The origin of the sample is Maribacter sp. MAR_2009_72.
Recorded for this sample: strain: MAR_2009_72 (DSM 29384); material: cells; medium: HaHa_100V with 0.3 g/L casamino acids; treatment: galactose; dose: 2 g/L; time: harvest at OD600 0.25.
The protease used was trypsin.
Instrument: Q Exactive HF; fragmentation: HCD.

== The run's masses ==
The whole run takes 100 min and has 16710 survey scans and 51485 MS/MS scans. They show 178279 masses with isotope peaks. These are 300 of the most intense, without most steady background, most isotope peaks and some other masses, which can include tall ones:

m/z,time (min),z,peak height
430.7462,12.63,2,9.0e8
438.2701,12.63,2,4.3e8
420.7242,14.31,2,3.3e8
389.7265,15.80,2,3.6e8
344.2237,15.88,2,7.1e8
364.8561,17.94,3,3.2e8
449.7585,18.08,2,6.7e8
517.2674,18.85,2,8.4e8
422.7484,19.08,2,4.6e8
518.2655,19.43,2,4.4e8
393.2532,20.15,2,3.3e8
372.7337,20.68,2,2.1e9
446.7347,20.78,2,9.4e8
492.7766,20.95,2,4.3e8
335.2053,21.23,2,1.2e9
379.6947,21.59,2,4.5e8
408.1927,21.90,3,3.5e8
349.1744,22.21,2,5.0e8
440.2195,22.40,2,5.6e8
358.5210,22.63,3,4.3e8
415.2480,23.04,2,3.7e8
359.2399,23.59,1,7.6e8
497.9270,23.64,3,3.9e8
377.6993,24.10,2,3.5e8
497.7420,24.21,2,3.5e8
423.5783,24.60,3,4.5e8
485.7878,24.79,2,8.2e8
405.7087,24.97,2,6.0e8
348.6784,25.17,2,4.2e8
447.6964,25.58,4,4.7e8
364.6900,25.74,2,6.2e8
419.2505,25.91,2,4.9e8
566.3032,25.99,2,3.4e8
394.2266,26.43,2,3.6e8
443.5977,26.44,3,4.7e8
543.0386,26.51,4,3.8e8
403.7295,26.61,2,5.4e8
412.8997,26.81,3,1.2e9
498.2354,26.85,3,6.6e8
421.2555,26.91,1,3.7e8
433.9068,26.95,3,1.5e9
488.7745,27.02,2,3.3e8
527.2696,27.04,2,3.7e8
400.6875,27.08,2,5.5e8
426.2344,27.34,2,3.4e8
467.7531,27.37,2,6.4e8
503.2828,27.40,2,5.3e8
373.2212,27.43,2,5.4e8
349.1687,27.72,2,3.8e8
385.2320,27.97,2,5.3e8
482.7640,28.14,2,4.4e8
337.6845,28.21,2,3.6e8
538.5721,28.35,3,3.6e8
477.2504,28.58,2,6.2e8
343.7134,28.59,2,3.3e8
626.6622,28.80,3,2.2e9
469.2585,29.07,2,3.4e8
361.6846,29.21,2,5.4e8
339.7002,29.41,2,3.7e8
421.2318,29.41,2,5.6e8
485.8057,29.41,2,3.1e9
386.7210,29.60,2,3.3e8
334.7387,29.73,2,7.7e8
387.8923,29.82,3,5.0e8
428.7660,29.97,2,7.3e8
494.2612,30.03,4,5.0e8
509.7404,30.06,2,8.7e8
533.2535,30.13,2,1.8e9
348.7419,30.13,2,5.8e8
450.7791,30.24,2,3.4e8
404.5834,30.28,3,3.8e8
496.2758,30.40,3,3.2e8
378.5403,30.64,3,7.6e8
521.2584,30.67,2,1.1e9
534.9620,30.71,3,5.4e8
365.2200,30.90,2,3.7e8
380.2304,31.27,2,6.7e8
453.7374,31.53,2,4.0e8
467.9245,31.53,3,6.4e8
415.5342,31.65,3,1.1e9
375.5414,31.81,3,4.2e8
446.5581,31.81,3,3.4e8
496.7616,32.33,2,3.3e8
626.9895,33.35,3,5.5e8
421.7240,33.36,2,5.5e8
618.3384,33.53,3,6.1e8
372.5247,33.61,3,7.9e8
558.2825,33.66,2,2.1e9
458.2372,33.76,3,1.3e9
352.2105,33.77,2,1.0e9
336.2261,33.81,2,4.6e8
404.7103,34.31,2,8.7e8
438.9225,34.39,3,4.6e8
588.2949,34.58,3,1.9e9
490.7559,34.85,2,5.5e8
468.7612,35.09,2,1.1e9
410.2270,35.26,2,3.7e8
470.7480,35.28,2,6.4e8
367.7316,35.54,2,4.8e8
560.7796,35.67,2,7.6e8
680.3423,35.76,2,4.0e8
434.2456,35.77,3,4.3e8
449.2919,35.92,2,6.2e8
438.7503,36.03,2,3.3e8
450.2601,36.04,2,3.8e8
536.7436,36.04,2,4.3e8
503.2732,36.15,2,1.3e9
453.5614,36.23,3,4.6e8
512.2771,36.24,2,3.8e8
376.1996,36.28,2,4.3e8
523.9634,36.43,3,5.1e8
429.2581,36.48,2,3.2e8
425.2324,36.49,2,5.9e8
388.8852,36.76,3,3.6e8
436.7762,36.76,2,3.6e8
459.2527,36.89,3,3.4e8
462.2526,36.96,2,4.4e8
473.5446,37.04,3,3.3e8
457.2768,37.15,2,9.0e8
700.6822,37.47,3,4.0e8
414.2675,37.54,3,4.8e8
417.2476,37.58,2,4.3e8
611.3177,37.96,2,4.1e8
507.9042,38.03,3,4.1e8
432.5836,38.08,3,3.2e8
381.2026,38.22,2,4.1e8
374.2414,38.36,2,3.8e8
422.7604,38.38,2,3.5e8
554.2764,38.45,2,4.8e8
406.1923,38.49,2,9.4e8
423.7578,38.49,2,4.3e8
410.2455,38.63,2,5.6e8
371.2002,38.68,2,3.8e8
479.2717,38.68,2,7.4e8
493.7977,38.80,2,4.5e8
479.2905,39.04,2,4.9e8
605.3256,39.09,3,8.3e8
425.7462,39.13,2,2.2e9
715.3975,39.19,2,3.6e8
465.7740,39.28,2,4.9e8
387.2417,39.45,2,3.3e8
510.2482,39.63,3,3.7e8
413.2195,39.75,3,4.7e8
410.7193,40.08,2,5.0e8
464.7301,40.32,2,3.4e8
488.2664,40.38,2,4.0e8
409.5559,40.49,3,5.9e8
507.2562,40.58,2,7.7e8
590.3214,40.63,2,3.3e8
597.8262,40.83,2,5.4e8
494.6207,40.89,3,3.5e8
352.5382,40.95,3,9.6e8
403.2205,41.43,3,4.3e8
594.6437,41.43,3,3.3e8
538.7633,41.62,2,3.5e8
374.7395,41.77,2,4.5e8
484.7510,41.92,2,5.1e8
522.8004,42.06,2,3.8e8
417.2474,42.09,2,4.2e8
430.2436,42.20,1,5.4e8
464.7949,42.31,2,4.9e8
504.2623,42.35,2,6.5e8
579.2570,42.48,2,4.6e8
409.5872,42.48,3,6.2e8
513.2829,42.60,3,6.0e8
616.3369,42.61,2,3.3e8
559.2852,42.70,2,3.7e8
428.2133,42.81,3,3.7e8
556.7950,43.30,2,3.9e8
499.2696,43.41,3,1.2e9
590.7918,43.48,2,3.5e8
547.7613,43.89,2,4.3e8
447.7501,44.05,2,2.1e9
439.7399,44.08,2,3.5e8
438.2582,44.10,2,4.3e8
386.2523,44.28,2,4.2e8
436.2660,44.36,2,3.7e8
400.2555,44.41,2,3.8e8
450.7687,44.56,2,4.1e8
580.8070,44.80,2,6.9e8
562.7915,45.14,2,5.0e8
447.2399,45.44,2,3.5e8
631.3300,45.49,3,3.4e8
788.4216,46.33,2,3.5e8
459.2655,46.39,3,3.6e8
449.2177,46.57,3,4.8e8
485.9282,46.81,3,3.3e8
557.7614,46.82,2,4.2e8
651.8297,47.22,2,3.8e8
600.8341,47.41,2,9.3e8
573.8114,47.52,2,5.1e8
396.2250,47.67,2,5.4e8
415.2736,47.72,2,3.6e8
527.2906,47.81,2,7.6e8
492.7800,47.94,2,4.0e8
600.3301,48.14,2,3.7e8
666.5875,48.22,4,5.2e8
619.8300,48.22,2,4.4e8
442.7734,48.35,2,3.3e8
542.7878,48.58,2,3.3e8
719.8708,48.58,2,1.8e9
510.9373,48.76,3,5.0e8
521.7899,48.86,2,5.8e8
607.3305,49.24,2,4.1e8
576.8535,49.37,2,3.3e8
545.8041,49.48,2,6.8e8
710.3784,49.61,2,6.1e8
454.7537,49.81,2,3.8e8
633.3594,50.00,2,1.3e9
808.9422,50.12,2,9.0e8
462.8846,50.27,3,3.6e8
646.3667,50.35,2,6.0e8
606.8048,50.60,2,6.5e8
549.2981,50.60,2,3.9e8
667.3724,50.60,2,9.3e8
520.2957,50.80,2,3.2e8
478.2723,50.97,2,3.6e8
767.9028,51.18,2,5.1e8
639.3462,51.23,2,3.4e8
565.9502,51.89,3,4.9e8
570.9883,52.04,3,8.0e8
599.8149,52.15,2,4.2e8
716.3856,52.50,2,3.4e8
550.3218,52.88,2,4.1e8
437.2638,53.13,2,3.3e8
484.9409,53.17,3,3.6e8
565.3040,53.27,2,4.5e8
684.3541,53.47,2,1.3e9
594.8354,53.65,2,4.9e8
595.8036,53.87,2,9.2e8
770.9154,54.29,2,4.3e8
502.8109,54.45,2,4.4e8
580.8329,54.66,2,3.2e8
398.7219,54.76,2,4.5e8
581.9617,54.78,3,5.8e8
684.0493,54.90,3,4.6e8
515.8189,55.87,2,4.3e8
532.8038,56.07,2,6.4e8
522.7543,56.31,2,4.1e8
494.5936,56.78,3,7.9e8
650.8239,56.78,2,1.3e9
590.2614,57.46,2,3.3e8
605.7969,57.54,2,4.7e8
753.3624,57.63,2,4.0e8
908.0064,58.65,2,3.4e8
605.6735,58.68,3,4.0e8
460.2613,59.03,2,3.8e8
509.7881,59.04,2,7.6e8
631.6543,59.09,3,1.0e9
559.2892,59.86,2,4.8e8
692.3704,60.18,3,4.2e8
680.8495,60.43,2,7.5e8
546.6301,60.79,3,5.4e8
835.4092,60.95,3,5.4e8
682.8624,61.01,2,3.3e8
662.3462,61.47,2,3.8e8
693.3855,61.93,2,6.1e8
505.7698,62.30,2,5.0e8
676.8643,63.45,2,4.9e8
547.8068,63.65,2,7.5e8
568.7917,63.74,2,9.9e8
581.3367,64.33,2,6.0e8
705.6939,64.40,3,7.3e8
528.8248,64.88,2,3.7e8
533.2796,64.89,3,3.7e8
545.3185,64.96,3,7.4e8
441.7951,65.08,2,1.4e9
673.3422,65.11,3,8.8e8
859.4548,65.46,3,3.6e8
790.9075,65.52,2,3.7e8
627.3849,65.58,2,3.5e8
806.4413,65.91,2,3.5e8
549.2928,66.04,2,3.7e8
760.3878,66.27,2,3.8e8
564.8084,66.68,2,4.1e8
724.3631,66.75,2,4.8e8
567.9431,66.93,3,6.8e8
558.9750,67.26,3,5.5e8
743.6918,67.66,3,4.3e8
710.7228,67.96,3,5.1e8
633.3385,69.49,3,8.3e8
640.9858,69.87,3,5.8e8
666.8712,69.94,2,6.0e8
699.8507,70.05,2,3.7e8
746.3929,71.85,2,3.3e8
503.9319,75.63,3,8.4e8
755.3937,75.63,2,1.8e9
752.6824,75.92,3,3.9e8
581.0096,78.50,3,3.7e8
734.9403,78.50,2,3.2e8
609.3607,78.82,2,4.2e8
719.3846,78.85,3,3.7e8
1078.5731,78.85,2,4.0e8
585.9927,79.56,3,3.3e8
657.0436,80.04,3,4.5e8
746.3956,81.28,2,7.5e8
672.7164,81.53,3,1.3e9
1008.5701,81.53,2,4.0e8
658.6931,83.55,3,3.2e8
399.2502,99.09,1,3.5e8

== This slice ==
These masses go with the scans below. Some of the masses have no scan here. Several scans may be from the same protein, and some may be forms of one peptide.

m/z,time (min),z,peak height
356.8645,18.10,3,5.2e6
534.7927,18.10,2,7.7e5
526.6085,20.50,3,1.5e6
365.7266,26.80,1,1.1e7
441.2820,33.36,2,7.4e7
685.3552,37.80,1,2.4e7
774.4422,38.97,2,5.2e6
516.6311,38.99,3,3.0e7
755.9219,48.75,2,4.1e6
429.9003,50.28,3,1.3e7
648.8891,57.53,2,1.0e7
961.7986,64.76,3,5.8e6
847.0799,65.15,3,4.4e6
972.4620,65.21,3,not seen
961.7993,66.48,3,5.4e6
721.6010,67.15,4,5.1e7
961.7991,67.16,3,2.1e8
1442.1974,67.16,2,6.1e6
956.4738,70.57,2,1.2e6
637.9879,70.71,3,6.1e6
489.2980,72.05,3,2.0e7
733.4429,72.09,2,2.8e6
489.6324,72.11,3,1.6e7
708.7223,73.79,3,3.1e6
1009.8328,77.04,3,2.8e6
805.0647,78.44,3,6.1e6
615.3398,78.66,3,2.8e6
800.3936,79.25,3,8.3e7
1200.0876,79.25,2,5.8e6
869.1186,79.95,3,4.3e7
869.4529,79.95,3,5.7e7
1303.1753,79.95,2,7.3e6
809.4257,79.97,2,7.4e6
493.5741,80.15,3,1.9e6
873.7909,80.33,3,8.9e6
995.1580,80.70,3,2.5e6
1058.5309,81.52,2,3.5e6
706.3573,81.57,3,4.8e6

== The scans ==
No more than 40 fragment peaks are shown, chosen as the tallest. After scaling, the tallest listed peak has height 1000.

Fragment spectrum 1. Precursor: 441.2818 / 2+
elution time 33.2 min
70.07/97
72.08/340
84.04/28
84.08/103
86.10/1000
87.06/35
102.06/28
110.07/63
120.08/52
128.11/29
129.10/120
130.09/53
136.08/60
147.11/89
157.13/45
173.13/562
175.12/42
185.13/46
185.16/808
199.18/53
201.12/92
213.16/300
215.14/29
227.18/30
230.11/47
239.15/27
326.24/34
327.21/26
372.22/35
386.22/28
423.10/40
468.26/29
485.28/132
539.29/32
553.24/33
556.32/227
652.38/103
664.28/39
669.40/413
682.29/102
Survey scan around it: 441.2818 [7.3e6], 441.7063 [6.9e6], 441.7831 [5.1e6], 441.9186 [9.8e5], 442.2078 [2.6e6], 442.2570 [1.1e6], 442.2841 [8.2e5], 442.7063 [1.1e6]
Marked peaks:
70.07,imm. P
72.08,imm. V
86.10,imm. L/I
87.06,imm. N
157.13,internal LA-CO
185.13,internal LA
185.16,a2
199.18,internal IL-CO
213.16,b2
227.18,internal IL
230.11,y2
326.24,b3
327.21,internal AVR
386.22,y3
468.26,y4-NH3
485.28,y4
539.29,y5-NH3
556.32,y5
652.38,y6-NH3
669.40,y6
Rank 1: VILAVRPN
Posterior probability: 0.99
From: Outer membrane transport energization protein ExbD (SAMN05192540_0463, A0A1H4JMC9, Maribacter dokdonensis)

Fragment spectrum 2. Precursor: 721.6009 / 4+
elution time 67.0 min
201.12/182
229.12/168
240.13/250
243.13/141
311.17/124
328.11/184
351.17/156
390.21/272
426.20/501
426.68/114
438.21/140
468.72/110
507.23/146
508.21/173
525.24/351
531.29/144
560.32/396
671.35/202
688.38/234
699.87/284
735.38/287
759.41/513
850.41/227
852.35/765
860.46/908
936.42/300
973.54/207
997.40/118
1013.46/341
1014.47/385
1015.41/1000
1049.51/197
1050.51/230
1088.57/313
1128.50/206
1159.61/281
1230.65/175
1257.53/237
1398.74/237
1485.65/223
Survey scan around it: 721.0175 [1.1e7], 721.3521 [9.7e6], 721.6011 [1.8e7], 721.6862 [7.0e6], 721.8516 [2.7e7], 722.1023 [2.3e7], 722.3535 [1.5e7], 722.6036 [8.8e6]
Marked peaks:
201.12,internal EV-CO
229.12,internal EV
240.13,internal PAA
243.13,internal IE
311.17,internal PAAA
328.11,internal PDD
390.21,y3
426.20,internal PAAAD
426.68,b9++
438.21,b5
507.23,b6-H2O
508.21,b10++
525.24,b6
560.32,y5
671.35,y6-NH3
688.38,y6
699.87,y14++
759.41,y7
852.35,b9
860.46,y8
973.54,y9
997.40,b10-H2O
1015.41,b10
1088.57,y10
1128.50,b11
1159.61,y11
1230.65,y12
1257.53,b12
1398.74,y14
1485.65,b14
Rank 1: THGAASPDDYIEVEPAAADITAQGLGWK
Posterior probability: 0.99
Probably mixed in: MVHPDDIQLVYDGFGEAVR (3+), giving y5 531.29, y7 735.38, y8 850.41, b8 936.42, b9 1049.51

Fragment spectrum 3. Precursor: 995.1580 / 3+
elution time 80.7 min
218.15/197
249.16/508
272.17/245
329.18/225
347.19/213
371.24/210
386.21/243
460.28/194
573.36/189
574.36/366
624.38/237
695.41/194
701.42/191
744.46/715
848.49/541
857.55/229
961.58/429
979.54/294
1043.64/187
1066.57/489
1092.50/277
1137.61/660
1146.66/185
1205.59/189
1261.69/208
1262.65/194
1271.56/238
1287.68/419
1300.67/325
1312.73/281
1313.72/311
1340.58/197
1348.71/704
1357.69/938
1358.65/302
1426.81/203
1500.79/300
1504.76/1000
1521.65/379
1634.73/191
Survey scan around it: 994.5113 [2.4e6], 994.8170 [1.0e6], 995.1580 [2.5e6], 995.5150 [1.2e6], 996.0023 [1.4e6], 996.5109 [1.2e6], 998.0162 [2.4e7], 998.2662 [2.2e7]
Marked peaks:
218.15,y2
329.18,y3-H2O
347.19,y3
460.28,y4
573.36,y5
701.42,y6
848.49,y7
961.58,y8
1146.66,y10
1261.69,y11
1271.56,b11
1340.58,b12-H2O
1348.71,y12
1521.65,b13
1634.73,b14
Rank 1: EDNVQGDREIDSYISDNALFQLLEAK with an M+1 precursor
Posterior probability: 0.90

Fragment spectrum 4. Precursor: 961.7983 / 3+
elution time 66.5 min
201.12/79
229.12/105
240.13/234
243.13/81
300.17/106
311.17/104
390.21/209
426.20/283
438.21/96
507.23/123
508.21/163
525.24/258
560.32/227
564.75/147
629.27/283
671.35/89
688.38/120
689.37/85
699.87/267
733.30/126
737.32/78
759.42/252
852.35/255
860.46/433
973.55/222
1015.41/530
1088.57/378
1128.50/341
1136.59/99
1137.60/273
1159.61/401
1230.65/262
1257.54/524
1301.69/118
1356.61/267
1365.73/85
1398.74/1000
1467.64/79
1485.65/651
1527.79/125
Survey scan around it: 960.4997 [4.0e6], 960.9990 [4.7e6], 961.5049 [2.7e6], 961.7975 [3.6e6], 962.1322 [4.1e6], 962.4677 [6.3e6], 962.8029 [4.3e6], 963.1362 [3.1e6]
Same neutral mass as scan 2, at another charge. Recurring here: that scan's y7, y8, y9, y10, y11, y12, y14 and y14++.
Marked peaks:
201.12,internal EV-CO
229.12,internal EV
240.13,internal PAA
243.13,internal IE
311.17,internal PAAA
390.21,y3
426.20,internal PAAAD
438.21,b5
507.23,b6-H2O
508.21,b10++
525.24,b6
560.32,y5
564.75,b11++
629.27,b12++
671.35,y6-NH3
688.38,y6
699.87,y14++
733.30,internal PDDYIE
737.32,b8
759.42,y7
852.35,b9
860.46,y8
973.55,y9
1015.41,b10
1088.57,y10
1128.50,b11
1159.61,y11
1230.65,y12
1257.54,b12
1301.69,y13
1356.61,b13
1398.74,y14
1467.64,b14-H2O
1485.65,b14
1527.79,y15
Rank 1: THGAASPDDYIEVEPAAADITAQGLGWK
Posterior probability: 0.99

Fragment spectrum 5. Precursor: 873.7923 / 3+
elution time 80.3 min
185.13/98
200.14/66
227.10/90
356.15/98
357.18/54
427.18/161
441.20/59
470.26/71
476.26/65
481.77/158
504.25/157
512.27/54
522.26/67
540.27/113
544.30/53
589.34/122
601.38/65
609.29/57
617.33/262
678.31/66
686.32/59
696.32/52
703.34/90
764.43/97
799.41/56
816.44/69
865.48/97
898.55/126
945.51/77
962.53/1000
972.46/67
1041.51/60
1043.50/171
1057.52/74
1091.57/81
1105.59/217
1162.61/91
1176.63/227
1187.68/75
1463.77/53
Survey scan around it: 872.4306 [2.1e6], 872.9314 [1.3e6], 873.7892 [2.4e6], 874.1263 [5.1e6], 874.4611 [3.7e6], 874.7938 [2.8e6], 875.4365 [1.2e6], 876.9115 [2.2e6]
Marked peaks:
185.13,b2
227.10,internal PE
356.15,internal PEE
427.18,internal PEEA
481.77,y8++
504.25,b5
540.27,internal PEEAI
544.30,y9-H2O++
589.34,a6
617.33,b6
703.34,internal PTYNNL
764.43,y6
865.48,y7
945.51,y8-NH3
962.53,y8
972.46,b9
1043.50,b10
1105.59,y9
1176.63,y10
1463.77,y13
Rank 1: IAFDGIPEEAISSLAE[+14.0157]PTYNNLLK
Posterior probability: 0.90

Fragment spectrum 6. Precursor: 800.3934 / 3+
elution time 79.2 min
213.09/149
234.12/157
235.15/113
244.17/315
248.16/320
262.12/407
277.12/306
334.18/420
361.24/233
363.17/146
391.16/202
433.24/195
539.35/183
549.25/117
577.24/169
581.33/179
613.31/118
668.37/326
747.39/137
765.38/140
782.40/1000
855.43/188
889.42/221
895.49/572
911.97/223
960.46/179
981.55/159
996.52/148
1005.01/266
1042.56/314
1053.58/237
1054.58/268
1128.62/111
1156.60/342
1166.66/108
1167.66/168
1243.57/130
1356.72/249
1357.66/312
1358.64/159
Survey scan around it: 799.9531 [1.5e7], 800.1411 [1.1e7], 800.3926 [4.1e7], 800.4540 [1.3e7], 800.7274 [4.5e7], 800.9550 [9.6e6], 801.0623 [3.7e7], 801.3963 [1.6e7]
Marked peaks:
234.12,a3
248.16,y2
262.12,b3
277.12,internal FE
334.18,internal GYL
361.24,y3
363.17,a4
391.16,b4
549.25,a5
577.24,b5
581.33,y5
747.39,y13++
765.38,y7-NH3
782.40,y7
855.43,y15++
895.49,y8
911.97,y16++
1005.01,y17++
1042.56,y9
1156.60,y10
1243.57,b11
1356.72,y12
Rank 1: GGFEWLTDHSLNFLNSGYLTK
Posterior probability: 0.99

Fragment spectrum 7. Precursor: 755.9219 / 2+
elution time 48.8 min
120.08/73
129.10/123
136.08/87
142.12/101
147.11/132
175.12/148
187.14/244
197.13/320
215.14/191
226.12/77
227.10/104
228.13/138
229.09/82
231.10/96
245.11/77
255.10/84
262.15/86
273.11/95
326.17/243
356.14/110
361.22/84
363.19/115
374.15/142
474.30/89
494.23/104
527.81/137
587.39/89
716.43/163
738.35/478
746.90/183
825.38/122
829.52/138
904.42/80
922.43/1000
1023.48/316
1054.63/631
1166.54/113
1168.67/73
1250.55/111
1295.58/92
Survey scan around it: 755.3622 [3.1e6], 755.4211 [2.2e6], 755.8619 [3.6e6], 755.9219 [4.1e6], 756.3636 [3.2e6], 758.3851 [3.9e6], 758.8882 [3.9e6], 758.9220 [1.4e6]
Marked peaks:
175.12,y1
228.13,b2
262.15,y2
361.22,y3
474.30,y4
527.81,y9++
587.39,y5
716.43,y6
829.52,y7
1054.63,y9
1168.67,y10
Rank 1: LNNNPQLEIIVSR with an M+1 precursor
Posterior probability: 0.95
Other contenders: LNN[+0.9840]NPQLEIIVSR (prob. 0.05)

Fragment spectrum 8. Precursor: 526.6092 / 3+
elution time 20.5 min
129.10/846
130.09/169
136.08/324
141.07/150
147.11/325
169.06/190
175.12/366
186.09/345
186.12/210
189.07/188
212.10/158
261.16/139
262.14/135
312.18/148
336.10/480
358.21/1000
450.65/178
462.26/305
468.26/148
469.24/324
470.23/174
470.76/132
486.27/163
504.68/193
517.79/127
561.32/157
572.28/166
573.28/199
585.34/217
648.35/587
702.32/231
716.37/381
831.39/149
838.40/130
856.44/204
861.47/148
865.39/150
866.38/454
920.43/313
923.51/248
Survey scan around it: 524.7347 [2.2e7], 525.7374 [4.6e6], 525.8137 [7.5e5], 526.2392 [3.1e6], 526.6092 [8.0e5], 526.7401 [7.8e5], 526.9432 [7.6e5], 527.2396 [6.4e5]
Marked peaks:
129.10,y1-H2O
130.09,y1-NH3
147.11,y1
186.12,b2
262.14,y2
462.26,y4
470.23,b5-H2O
486.27,y9-H2O++
561.32,y5
648.35,y6
831.39,b8
861.47,y8
Rank 1: GKSTNTQNVSVSIDK
Posterior probability: 0.99
From: Outer membrane transport energization protein ExbD (SAMN05192540_0463, A0A1H4JMC9, Maribacter dokdonensis)
Probably mixed in: MGM[+15.9949]MVQPNK (2+), giving b2 189.07, y2 261.16, b3 336.10, y3 358.21, y5 585.34, y6 716.37, y8 920.43

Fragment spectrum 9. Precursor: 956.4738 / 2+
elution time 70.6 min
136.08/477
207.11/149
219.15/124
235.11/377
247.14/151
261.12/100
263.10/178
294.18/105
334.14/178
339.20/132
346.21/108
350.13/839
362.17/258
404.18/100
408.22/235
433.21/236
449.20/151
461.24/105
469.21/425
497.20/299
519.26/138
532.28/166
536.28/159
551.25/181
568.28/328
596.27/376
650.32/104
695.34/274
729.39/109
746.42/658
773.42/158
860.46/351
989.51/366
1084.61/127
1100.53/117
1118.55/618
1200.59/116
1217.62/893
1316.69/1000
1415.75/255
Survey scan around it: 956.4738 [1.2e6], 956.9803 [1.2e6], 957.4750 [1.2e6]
Marked peaks:
136.08,imm. Y
207.11,a2
219.15,internal FV-CO
235.11,b2
247.14,internal FV
263.10,internal DF
294.18,y2
334.14,internal ADF
339.20,internal PLQ
346.21,internal FVV
350.13,b3
362.17,internal DFV
408.22,y3
433.21,internal ADFV
461.24,internal DFVV
469.21,a4
497.20,b4
519.26,y4-NH3
536.28,y4
568.28,a5
596.27,b5
695.34,b6
729.39,y6-NH3
746.42,y6
860.46,y7
989.51,y8
1100.53,y9-H2O
1118.55,y9
1200.59,y10-NH3
1217.62,y10
1316.69,y11
1415.75,y12
Rank 1: YADFVVVEENPLQNFK
Posterior probability: 0.99

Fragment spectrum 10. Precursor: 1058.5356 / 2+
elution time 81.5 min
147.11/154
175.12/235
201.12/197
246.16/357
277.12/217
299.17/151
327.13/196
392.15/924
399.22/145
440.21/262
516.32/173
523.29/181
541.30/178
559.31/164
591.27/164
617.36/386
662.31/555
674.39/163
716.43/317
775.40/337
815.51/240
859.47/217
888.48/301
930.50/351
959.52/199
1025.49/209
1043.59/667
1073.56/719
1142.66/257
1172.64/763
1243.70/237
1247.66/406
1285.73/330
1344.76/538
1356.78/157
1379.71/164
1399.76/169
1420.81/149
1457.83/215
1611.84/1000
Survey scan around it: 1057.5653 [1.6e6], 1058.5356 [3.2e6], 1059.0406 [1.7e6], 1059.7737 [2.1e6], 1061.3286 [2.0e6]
Marked peaks:
175.12,y1
246.16,y2
277.12,b2
299.17,internal NAL
327.13,internal PDN
392.15,b3
591.27,y5
662.31,y6
775.40,y7
888.48,y8
959.52,y9
1025.49,b9-H2O
1073.56,y10
1172.64,y11
1399.76,y13
1611.84,y15
Rank 1: FEDLPDNLVNALIATEDAR
Posterior probability: 0.99

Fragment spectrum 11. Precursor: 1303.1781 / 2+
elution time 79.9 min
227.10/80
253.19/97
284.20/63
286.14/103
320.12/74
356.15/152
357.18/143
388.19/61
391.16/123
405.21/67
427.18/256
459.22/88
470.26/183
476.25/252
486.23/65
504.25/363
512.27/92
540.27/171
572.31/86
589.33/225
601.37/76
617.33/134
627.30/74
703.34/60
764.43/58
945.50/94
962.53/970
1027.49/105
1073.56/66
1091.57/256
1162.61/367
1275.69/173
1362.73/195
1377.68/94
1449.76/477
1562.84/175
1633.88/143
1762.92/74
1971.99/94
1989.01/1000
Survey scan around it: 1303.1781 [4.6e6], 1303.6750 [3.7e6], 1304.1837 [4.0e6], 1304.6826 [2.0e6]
Against scan 5, the neutral mass is about 14.01 Da lighter. Recurring here: that scan's b5, b6, y6 and y8. Shifted by that mass: that scan's y9 to 1091.57, y10 to 1162.61, y13 to 1449.76.
Marked peaks:
227.10,internal PE
286.14,internal DGI
320.12,internal FDG
356.15,internal PEE
391.16,internal AFDG
427.18,internal PEEA
476.25,a5
486.23,b5-H2O
504.25,b5
540.27,internal PEEAI
589.33,a6
601.37,y5
617.33,b6
627.30,internal PEEAIS
703.34,internal PTYNNL
764.43,y6
945.50,y8-NH3
962.53,y8
1073.56,y9-H2O
1091.57,y9
1162.61,y10
1275.69,y11
1362.73,y12
1449.76,y13
1562.84,y14
1633.88,y15
1762.92,y16
1971.99,y18-NH3
1989.01,y18
Rank 1: IAFDGIPEEAISSLAEPTYNNLLK
Posterior probability: 0.99

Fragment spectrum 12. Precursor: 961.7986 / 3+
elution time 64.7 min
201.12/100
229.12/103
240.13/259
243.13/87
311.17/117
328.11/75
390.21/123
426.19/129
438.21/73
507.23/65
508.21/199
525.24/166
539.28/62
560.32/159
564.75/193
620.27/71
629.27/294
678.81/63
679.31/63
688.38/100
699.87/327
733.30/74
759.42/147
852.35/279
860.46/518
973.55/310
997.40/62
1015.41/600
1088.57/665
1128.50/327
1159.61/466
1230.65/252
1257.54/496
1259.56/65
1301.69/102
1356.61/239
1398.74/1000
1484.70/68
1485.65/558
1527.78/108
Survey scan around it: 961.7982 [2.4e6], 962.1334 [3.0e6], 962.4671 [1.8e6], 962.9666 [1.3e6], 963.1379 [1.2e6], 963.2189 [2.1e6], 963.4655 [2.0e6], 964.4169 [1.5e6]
Same neutral mass as scan 2, at another charge, but 2 min earlier. Shared peaks include that scan's y7, y8, y9, y10, y11, y12, y14 and y14++.
Marked peaks:
201.12,internal EV-CO
229.12,internal EV
240.13,internal PAA
243.13,internal IE
311.17,internal PAAA
328.11,internal PDD
390.21,y3
438.21,b5
507.23,b6-H2O
508.21,b10++
525.24,b6
539.28,internal PAAADI
560.32,y5
564.75,b11++
620.27,b12-H2O++
629.27,b12++
678.81,b13++
679.31,b13++ 13C
688.38,y6
699.87,y14++
733.30,internal PDDYIE
759.42,y7
852.35,b9
860.46,y8
973.55,y9
997.40,b10-H2O
1015.41,b10
1088.57,y10
1128.50,b11
1159.61,y11
1230.65,y12
1257.54,b12
1301.69,y13
1356.61,b13
1398.74,y14
1485.65,b14
1527.78,y15
Rank 1: THGAASPDDYIEVEPAAADITAQGLGWK
Posterior probability: 0.99

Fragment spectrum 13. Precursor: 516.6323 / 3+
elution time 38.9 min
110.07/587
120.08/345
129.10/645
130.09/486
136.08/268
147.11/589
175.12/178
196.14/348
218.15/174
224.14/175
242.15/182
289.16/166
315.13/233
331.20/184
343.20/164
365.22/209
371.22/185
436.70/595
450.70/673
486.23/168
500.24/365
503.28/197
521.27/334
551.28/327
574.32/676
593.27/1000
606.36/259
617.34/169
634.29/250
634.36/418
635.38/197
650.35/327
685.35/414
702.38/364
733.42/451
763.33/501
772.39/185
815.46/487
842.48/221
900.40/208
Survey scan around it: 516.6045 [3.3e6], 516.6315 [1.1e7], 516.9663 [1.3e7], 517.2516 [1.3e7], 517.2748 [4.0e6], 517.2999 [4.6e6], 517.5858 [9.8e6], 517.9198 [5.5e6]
Marked peaks:
129.10,y1-H2O
130.09,y1-NH3
136.08,imm. Y
147.11,y1
315.13,internal QAD
343.20,internal TQL
365.22,a3
371.22,y3-NH3
503.28,y4
521.27,b4
574.32,y5
606.36,a5
617.34,b5-NH3
634.36,b5
685.35,y6-NH3
702.38,y6
733.42,b6
815.46,y7
Rank 1: KYTQLVLQADQIK
Posterior probability: 0.99

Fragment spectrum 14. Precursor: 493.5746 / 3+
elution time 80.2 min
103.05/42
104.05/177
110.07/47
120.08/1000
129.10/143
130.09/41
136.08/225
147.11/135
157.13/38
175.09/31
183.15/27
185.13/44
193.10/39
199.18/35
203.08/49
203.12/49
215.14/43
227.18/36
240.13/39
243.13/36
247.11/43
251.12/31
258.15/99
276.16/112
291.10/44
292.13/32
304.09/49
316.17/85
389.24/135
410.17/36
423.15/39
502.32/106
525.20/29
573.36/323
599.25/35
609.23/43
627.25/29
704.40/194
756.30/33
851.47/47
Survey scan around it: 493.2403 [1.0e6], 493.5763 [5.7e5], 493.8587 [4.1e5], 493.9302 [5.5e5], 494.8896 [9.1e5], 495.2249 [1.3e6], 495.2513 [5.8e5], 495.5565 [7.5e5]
Marked peaks:
104.05,imm. M
120.08,imm. F
129.10,y1-H2O
130.09,y1-NH3
136.08,imm. Y
147.11,y1
157.13,internal AL-CO
175.09,internal MA-CO
185.13,internal AL
199.18,internal LL-CO
203.08,internal MA
215.14,internal LE-CO
227.18,internal LL
243.13,internal LE
258.15,y2-H2O
276.16,y2
316.17,internal MAL
389.24,y3
423.15,b4
502.32,y4
573.36,y5
599.25,a6
609.23,b6-H2O
627.25,b6
704.40,y6
756.30,b7-H2O
851.47,y7
Rank 1: SGYDGFFMALLEK with an M+1 precursor
Posterior probability: 0.99

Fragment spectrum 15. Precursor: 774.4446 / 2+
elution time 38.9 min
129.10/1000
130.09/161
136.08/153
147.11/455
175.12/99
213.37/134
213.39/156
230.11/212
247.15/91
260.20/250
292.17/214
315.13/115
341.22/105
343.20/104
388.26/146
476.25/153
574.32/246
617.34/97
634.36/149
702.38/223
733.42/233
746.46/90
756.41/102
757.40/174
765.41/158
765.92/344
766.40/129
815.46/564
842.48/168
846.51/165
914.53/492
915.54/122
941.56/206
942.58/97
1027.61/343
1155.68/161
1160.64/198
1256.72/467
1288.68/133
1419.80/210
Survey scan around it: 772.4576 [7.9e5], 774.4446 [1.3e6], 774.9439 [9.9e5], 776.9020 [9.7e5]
Same neutral mass as scan 13, in a different charge state and at about the same time. The peaks in common include that scan's b5, b6, y1, y5, y6 and y7.
Marked peaks:
129.10,y1-H2O
130.09,y1-NH3
136.08,imm. Y
147.11,y1
230.11,internal TQ
260.20,y2
292.17,b2
315.13,internal QAD
341.22,internal QLV
343.20,internal TQL
388.26,y3
574.32,y5
617.34,b5-NH3
634.36,b5
702.38,y6
733.42,b6
765.92,prec-NH3++
815.46,y7
846.51,b7
914.53,y8
1027.61,y9
1155.68,y10
1160.64,b10
1256.72,y11
1288.68,b11
1419.80,y12
Rank 1: KYTQLVLQADQIK
Posterior probability: 0.99

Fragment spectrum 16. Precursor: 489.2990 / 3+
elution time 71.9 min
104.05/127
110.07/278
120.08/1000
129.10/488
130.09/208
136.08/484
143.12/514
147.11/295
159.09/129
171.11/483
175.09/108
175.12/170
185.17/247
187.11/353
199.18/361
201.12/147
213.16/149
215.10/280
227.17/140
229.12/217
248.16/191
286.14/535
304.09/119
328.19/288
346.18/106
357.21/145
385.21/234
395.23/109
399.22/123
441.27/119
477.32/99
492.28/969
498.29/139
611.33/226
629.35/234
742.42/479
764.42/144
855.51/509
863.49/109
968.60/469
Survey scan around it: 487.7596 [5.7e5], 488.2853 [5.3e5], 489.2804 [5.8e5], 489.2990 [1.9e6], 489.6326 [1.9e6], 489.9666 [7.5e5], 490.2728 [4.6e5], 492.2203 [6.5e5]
Marked peaks:
110.07,imm. H
120.08,imm. F
129.10,y1-H2O
130.09,y1-NH3
143.12,a2
147.11,y1
171.11,b2
185.17,internal VL-CO
187.11,internal DV-CO
199.18,internal LI-CO
201.12,internal LD-CO
213.16,internal VL
215.10,internal DV
227.17,internal LI
229.12,internal LD
248.16,y2
286.14,internal GLD
328.19,internal LDV
346.18,internal PFT
385.21,internal GLDV
395.23,y3
399.22,b4
441.27,internal LDVL
477.32,internal LIIH
492.28,y4
498.29,b5
611.33,y5-H2O
629.35,y5
742.42,y6
855.51,y7
968.60,y8
Rank 1: LGLDVLIIHPFTK
Posterior probability: 0.99
From: Riboflavin biosynthesis protein (SAMN05192545_3035, A0ABY0UUX3, Maribacter dokdonensis)

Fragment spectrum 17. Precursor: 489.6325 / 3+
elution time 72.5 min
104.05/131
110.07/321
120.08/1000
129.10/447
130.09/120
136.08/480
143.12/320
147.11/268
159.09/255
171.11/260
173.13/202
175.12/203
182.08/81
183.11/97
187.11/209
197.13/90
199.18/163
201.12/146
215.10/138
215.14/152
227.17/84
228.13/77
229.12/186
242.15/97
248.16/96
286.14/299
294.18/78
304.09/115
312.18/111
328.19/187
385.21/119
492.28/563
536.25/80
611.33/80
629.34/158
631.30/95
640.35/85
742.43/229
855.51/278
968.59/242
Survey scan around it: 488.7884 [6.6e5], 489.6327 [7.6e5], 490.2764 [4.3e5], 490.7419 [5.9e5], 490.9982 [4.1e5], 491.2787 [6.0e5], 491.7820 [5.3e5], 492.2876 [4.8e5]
Marked peaks:
110.07,imm. H
120.08,imm. F
129.10,y1-H2O
130.09,y1-NH3
143.12,a2
147.11,y1
171.11,b2
187.11,internal DV-CO
199.18,internal LI-CO
201.12,internal LD-CO
215.10,internal DV
227.17,internal LI
229.12,internal LD
248.16,y2
286.14,internal GLD
328.19,internal LDV
385.21,internal GLDV
492.28,y4
611.33,y5-H2O
629.34,y5
742.43,y6
855.51,y7
968.59,y8
Rank 1: LGLDVLIIHPFTK with an M+1 precursor
Posterior probability: 0.99
From: Riboflavin biosynthesis protein (SAMN05192545_3035, A0ABY0UUX3, Maribacter dokdonensis)

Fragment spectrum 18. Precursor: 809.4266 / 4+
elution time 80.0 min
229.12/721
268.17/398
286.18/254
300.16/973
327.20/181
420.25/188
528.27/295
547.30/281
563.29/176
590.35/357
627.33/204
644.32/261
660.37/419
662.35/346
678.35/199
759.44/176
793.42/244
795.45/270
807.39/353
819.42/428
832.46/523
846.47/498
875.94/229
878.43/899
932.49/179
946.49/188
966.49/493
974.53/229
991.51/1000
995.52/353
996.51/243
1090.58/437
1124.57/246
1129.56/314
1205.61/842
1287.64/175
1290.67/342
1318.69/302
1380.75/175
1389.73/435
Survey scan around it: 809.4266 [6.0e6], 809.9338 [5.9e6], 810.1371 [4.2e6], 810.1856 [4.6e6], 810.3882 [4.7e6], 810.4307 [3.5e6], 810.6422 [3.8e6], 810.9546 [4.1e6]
Marked peaks:
268.17,internal AIT-H2O
286.18,internal AIT
300.16,b3
420.25,y4
590.35,y6
819.42,y8
846.47,b9-H2O
966.49,y9
1129.56,y10
1290.67,y24++
Rank 1: DAITGPVPLTAANRLELTAEAYFNDGITATK with an M+1 precursor
Posterior probability: 0.60

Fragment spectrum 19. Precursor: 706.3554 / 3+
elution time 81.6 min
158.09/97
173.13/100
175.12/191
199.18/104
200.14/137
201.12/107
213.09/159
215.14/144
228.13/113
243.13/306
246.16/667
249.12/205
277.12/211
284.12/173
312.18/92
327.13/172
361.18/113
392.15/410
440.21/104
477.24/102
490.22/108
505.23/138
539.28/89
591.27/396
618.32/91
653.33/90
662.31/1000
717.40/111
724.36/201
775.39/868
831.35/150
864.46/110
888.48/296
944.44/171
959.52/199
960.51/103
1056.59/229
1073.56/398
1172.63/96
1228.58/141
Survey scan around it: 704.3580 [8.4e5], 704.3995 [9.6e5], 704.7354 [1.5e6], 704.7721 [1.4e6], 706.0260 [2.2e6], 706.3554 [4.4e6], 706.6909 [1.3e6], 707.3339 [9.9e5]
Marked peaks:
158.09,y1-NH3
175.12,y1
200.14,internal NL-CO
213.09,internal PD
228.13,internal NL
246.16,y2
249.12,a2
277.12,b2
327.13,internal PDN
361.18,y3
392.15,b3
440.21,internal LPDN
477.24,a4
490.22,y4
505.23,b4
539.28,internal PDNLV
591.27,y5
653.33,internal PDNLVN
662.31,y6
775.39,y7
831.35,b7
888.48,y8
944.44,b8
959.52,y9
1073.56,y10
1172.63,y11
1228.58,b11
Rank 1: FEDLPDNLVNALIATEDAR with an M+1 precursor
Posterior probability: 0.99

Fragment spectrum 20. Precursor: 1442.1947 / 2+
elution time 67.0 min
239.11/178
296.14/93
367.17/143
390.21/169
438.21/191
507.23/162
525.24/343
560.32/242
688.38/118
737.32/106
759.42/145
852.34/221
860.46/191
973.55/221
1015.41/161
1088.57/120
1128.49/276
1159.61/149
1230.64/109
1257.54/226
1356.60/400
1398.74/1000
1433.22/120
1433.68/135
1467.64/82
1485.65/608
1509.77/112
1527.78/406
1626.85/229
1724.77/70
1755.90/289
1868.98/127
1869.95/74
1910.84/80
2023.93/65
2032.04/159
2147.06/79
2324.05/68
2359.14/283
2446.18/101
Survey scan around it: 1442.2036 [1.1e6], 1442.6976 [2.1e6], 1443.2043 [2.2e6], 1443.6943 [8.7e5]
The same neutral mass as scan 2, in a different charge state and at about the same time. The peaks in common include that scan's y6, y7, y8, y9, y10, y11, y12 and y14.
Marked peaks:
239.11,b2
296.14,b3
367.17,b4
390.21,y3
438.21,b5
507.23,b6-H2O
525.24,b6
560.32,y5
688.38,y6
737.32,b8
759.42,y7
852.34,b9
860.46,y8
973.55,y9
1015.41,b10
1088.57,y10
1128.49,b11
1159.61,y11
1230.64,y12
1257.54,b12
1356.60,b13
1398.74,y14
1433.68,prec-NH3++
1467.64,b14-H2O
1485.65,b14
1509.77,y15-H2O
1527.78,y15
1626.85,y16
1724.77,b17
1755.90,y17
1868.98,y18
1910.84,b19
2023.93,b20
2032.04,y19
2147.06,y20
2324.05,b23
2359.14,y22
2446.18,y23
Rank 1: THGAASPDDYIEVEPAAADITAQGLGWK
Posterior probability: 0.99

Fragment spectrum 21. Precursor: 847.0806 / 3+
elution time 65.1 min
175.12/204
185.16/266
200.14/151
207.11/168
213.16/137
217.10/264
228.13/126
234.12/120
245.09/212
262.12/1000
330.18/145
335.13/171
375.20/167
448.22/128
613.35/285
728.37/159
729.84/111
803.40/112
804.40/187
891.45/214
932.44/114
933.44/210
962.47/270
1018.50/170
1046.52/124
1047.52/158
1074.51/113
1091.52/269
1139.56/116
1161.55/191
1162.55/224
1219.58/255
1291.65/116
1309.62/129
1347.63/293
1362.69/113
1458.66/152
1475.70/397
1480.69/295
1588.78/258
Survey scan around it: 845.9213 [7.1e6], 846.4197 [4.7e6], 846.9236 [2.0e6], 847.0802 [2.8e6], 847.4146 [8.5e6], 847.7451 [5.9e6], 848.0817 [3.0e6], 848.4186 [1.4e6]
Marked peaks:
175.12,y1
200.14,internal NL-CO
228.13,internal NL
234.12,a2
245.09,b2-NH3
262.12,b2
335.13,internal GYN
375.20,b3
448.22,internal GYNI
613.35,y4
728.37,y5
729.84,y11-NH3++
933.44,b8-H2O
962.47,y7
1018.50,y16++
1046.52,b9-H2O
1047.52,b9-NH3
1091.52,y8
1139.56,y18++
1219.58,y9
1347.63,y10
1458.66,y11-NH3
1475.70,y11
1588.78,y12
Rank 1: FNLEGYNIIQQQEAYDFYKR
Posterior probability: 0.99

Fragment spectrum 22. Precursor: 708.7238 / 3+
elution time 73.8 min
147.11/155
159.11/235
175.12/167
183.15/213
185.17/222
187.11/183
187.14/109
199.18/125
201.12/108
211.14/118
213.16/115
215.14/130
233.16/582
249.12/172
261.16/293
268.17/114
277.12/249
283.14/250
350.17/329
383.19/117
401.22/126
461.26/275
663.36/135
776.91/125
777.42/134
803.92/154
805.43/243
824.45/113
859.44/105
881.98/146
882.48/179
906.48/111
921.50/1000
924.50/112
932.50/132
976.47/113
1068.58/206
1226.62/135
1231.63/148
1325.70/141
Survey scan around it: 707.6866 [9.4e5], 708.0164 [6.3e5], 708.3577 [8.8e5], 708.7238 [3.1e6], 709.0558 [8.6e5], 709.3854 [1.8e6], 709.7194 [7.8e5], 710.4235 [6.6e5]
Marked peaks:
147.11,y1
233.16,a2
261.16,b2
268.17,internal PLG
776.91,y14++
777.42,y14++ 13C
824.45,y15-H2O++
881.98,y16++
882.48,y16++ 13C
932.50,y17++
976.47,y8
1226.62,y10
1325.70,y11
Rank 1: FITPLGLGVHLTEWGVEQK
Posterior probability: 0.90

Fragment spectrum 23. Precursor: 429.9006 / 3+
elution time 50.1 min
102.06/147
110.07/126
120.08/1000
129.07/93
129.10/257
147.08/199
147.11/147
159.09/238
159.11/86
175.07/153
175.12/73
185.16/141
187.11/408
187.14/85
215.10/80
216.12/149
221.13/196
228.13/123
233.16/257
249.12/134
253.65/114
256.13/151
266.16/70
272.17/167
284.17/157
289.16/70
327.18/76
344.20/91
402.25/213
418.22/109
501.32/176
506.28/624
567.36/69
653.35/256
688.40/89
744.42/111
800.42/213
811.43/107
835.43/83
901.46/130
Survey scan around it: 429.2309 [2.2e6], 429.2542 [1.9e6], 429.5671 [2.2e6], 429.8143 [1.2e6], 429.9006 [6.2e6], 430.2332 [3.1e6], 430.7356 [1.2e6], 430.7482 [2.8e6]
Marked peaks:
110.07,imm. H
120.08,imm. F
147.08,a2
159.11,internal SV-CO
175.07,b2
175.12,y1
187.11,internal SV
221.13,internal TF-CO
249.12,internal TF
253.65,y4++
256.13,b3-H2O
272.17,y2
327.18,y5++
506.28,y4
653.35,y5
800.42,y6
901.46,y7
Rank 1: SSVLTFFPHPR
Posterior probability: 0.99
From: Riboflavin biosynthesis protein (SAMN05192545_3035, A0ABY0UUX3, Maribacter dokdonensis)

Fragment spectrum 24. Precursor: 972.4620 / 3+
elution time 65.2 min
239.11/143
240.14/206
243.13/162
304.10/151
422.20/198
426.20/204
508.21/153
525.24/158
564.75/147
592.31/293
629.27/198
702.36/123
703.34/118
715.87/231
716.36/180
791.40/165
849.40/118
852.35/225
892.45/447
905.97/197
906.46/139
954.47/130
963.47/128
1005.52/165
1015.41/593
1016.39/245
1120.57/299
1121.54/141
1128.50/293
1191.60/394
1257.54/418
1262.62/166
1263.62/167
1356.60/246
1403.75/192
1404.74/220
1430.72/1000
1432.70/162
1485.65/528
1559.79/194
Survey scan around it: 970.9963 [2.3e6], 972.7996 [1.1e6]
Against scan 20, this peptide measures about 31.99 Da heavier. Shared peaks include that scan's b2, b6, b9, b10, b11, b12, b13 and b14. Shifted by that mass: scan 20's y3 to 422.20, y5 to 592.31, y7 to 791.40, y8 to 892.45, y9 to 1005.52.
Marked peaks:
239.11,b2
240.14,internal PAA
243.13,internal IE
422.20,y3
426.20,internal PAAAD
508.21,b10++
525.24,b6
564.75,b11++
592.31,y5
629.27,b12++
703.34,y6-NH3
715.87,y14++
791.40,y7
852.35,b9
892.45,y8
1005.52,y9
1015.41,b10
1120.57,y10
1128.50,b11
1191.60,y11
1257.54,b12
1262.62,y12
1263.62,y12 13C
1356.60,b13
1430.72,y14
1485.65,b14
1559.79,y15
Rank 1: THGAASPDDYIEVEPAAADITAQGLGW[+31.9898]K
Posterior probability: 0.90

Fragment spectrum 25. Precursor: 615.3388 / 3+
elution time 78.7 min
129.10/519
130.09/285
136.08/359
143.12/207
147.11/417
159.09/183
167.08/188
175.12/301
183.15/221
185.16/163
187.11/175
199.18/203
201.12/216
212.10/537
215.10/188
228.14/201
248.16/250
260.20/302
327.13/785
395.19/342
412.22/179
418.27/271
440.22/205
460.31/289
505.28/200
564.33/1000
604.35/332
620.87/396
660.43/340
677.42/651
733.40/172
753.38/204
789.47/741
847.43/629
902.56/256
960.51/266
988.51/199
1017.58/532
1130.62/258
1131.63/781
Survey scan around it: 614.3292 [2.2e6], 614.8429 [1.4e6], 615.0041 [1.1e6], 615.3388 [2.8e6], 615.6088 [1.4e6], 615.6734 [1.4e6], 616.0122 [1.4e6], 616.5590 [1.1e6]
Marked peaks:
129.10,y1-H2O
130.09,y1-NH3
147.11,y1
159.09,imm. W
187.11,a2
201.12,y4-NH3++
215.10,b2
248.16,y2
418.27,y4
604.35,y5
753.38,b8-NH3
847.43,y7
960.51,y8
1130.62,y10
1131.63,y10 13C
Rank 1: VDVANTLGLINEWGITK with an M+1 precursor
Posterior probability: 0.98

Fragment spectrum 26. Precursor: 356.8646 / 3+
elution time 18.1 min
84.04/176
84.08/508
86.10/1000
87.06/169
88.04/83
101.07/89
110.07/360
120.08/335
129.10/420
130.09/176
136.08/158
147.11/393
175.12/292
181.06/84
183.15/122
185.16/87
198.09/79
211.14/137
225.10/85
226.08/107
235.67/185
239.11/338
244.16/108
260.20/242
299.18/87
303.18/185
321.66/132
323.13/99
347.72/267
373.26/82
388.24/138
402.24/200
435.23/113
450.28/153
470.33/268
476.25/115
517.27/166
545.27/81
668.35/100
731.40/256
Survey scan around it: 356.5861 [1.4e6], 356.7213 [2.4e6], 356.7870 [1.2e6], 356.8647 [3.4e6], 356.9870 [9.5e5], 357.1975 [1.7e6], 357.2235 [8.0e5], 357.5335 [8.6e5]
Marked peaks:
84.04,imm. Q-NH3
86.10,imm. L/I
88.04,imm. D
101.07,imm. Q
110.07,imm. H
175.12,y1
303.18,y2
402.24,y3
476.25,y8-H2O++
517.27,y4
731.40,y6
Rank 1: VTHTLDVQR
Posterior probability: 0.99

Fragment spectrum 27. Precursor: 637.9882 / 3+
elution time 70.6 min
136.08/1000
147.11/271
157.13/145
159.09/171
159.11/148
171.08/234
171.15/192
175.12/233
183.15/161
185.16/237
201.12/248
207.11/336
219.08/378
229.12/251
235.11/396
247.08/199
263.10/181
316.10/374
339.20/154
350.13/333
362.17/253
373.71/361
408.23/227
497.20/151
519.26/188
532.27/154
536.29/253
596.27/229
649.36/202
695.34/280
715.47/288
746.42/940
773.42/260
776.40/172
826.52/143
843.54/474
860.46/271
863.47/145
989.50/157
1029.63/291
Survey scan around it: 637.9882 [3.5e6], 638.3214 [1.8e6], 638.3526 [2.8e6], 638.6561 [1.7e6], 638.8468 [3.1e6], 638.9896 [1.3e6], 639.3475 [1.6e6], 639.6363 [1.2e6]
Same neutral mass as scan 9, at another charge and at about the same time. Shared peaks include that scan's b4, b5, b6, y3, y4, y6, y7 and y8.
Marked peaks:
136.08,imm. Y
147.11,y1
201.12,internal VE-CO
207.11,a2
229.12,internal VE
235.11,b2
263.10,internal DF
339.20,internal PLQ
350.13,b3
362.17,internal DFV
373.71,y6++
408.23,y3
497.20,b4
519.26,y4-NH3
536.29,y4
596.27,b5
649.36,y5
695.34,b6
746.42,y6
776.40,b7-H2O
860.46,y7
989.50,y8
Rank 1: YADFVVVEENPLQNFK
Posterior probability: 0.99

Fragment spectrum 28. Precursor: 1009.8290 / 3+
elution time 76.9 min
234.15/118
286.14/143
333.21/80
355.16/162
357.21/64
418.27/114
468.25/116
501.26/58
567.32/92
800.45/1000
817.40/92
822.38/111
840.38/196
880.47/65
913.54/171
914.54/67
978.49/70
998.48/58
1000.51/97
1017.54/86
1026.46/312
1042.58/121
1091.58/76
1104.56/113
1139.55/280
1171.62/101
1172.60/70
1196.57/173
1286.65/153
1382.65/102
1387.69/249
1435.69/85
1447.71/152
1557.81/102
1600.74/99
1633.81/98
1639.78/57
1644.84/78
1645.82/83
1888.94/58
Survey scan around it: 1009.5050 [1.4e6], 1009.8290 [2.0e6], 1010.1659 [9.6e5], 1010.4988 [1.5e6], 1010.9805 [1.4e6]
Marked peaks:
234.15,y2
333.21,y3
822.38,b9-H2O
840.38,b9
914.54,y8
1026.46,b10
1139.55,b11
1172.60,y10
1196.57,b12
1382.65,b13
1639.78,b16
1645.82,y15
1888.94,y17
Rank 1: SVHSGGDSLWIGWSGLTDEEIPEELVSK
Posterior probability: 0.90
Probably mixed in: LGDVSVDDLSHYAIDGTIK (2+), giving b3 286.14, y4 418.27, y9 1017.54, y10 1104.56, y13 1447.71, b15 1600.74, y15 1633.81

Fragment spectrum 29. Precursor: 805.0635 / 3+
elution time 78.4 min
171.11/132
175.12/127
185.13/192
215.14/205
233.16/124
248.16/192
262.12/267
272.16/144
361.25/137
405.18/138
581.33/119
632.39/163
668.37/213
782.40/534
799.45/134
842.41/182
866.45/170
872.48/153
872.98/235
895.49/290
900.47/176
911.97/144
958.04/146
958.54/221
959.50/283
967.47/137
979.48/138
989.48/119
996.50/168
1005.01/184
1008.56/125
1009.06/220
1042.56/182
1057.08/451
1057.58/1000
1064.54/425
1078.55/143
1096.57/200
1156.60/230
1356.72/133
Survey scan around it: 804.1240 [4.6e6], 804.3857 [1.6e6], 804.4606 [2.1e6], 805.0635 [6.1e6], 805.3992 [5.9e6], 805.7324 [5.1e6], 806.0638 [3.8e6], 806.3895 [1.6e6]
Relative to scan 6, this peptide measures about 14.01 Da heavier. Shared peaks include that scan's y5, y7, y8, y9, y10, y12, y16++ and y17++. Moved by the same mass: that scan's b4 to 405.18.
Marked peaks:
248.16,y2
262.12,b3
361.25,y3
405.18,b4
581.33,y5
782.40,y7
895.49,y8
911.97,y16++
996.50,y17-NH3++
1005.01,y17++
1042.56,y9
1156.60,y10
1356.72,y12
Rank 1: GGFE[+14.0157]WLTDHSLNFLNSGYLTK
Posterior probability: 0.90

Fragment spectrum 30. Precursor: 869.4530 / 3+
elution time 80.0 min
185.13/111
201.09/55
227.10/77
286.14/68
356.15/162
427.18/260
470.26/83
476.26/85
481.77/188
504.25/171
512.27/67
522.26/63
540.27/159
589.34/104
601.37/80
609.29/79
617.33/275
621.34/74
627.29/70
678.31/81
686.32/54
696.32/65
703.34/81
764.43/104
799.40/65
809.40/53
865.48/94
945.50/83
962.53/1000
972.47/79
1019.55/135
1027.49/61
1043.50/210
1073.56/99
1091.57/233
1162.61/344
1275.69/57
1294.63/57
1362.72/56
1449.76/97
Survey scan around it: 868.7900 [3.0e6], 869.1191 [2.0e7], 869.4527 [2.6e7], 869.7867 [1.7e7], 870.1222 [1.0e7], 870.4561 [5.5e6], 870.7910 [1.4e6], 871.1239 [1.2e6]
Marked peaks:
185.13,b2
201.09,internal EA
227.10,internal PE
286.14,internal DGI
356.15,internal PEE
427.18,internal PEEA
481.77,y8++
504.25,b5
540.27,internal PEEAI
589.34,a6
617.33,b6
703.34,internal PTYNNL
764.43,y6
865.48,y7
945.50,y8-NH3
962.53,y8
972.47,b9
1043.50,b10
1073.56,y9-H2O
1091.57,y9
1162.61,y10
1275.69,y11
1362.72,y12
1449.76,y13
Rank 1: IAFDGIPEEAISSLAEPTYNNLLK with an M+1 precursor
Posterior probability: 0.99

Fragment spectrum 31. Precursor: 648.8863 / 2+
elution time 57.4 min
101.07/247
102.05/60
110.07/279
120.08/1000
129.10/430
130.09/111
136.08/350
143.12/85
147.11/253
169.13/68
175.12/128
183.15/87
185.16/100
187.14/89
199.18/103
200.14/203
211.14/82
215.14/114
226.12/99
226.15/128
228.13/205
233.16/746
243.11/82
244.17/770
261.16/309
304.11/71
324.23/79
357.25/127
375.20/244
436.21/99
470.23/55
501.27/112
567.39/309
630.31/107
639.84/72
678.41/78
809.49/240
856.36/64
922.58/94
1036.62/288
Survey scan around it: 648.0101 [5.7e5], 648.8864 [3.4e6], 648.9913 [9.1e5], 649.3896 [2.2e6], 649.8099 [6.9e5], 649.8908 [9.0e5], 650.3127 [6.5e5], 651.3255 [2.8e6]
Marked peaks:
101.07,imm. Q
120.08,imm. F
129.10,y1-H2O
130.09,y1-NH3
147.11,y1
183.15,internal PI-CO
200.14,internal LN-CO
211.14,internal PI
226.12,internal QP
226.15,y2-H2O
228.13,internal LN
233.16,a2
243.11,internal NQ
244.17,y2
261.16,b2
324.23,internal PIL
357.25,y3
375.20,b3
470.23,internal NLNQ
567.39,y5
678.41,y6-NH3
809.49,y7
922.58,y8
1036.62,y9
Rank 1: FLNLNQPILPK
Posterior probability: 0.99

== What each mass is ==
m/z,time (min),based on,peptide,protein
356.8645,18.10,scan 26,VTHTLDVQR,-
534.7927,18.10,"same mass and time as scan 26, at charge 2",VTHTLDVQR,-
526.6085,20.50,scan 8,GKSTNTQNVSVSIDK,Outer membrane transport energization protein ExbD (A0A1H4JMC9)
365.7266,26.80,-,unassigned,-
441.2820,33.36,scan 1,VILAVRPN,Outer membrane transport energization protein ExbD (A0A1H4JMC9)
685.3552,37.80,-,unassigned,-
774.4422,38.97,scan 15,KYTQLVLQADQIK,-
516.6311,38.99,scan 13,KYTQLVLQADQIK,-
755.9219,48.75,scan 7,LNNNPQLEIIVSR with an M+1 precursor,-
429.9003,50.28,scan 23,SSVLTFFPHPR,Riboflavin biosynthesis protein (A0ABY0UUX3)
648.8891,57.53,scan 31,FLNLNQPILPK,-
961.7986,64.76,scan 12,THGAASPDDYIEVEPAAADITAQGLGWK,-
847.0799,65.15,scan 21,FNLEGYNIIQQQEAYDFYKR,-
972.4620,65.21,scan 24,THGAASPDDYIEVEPAAADITAQGLGW[+31.9898]K,-
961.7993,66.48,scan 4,THGAASPDDYIEVEPAAADITAQGLGWK,-
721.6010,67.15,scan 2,THGAASPDDYIEVEPAAADITAQGLGWK,-
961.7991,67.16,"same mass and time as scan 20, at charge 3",THGAASPDDYIEVEPAAADITAQGLGWK,-
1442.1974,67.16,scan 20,THGAASPDDYIEVEPAAADITAQGLGWK,-
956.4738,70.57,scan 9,YADFVVVEENPLQNFK,-
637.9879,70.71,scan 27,YADFVVVEENPLQNFK,-
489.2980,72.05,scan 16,LGLDVLIIHPFTK,Riboflavin biosynthesis protein (A0ABY0UUX3)
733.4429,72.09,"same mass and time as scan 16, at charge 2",LGLDVLIIHPFTK,Riboflavin biosynthesis protein (A0ABY0UUX3)
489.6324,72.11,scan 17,LGLDVLIIHPFTK with an M+1 precursor,Riboflavin biosynthesis protein (A0ABY0UUX3)
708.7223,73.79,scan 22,FITPLGLGVHLTEWGVEQK,-
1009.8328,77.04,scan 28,SVHSGGDSLWIGWSGLTDEEIPEELVSK,-
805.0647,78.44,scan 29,GGFE[+14.0157]WLTDHSLNFLNSGYLTK,-
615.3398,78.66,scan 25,VDVANTLGLINEWGITK with an M+1 precursor,-
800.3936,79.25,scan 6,GGFEWLTDHSLNFLNSGYLTK,-
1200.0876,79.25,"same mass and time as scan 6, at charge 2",GGFEWLTDHSLNFLNSGYLTK,-
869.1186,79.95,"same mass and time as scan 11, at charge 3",IAFDGIPEEAISSLAEPTYNNLLK,-
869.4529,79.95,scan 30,IAFDGIPEEAISSLAEPTYNNLLK with an M+1 precursor,-
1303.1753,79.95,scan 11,IAFDGIPEEAISSLAEPTYNNLLK,-
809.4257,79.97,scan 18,DAITGPVPLTAANRLELTAEAYFNDGITATK with an M+1 precursor (uncertain),-
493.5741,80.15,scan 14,SGYDGFFMALLEK with an M+1 precursor,-
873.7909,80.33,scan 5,IAFDGIPEEAISSLAE[+14.0157]PTYNNLLK,-
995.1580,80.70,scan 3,EDNVQGDREIDSYISDNALFQLLEAK with an M+1 precursor,-
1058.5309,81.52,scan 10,FEDLPDNLVNALIATEDAR,-
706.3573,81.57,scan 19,FEDLPDNLVNALIATEDAR with an M+1 precursor,-

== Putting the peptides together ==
- Scans 1 and 8: 2 peptides of Outer membrane transport energization protein ExbD (SAMN05192540_0463, A0A1H4JMC9, Maribacter dokdonensis). These scans cover residues 48-62 and 121-128 of its 128 residues.
- Scans 16, 17 and 23: 2 peptides of Riboflavin biosynthesis protein (SAMN05192545_3035, A0ABY0UUX3, Maribacter dokdonensis). These scans cover residues 48-58 and 83-95 of its 308 residues.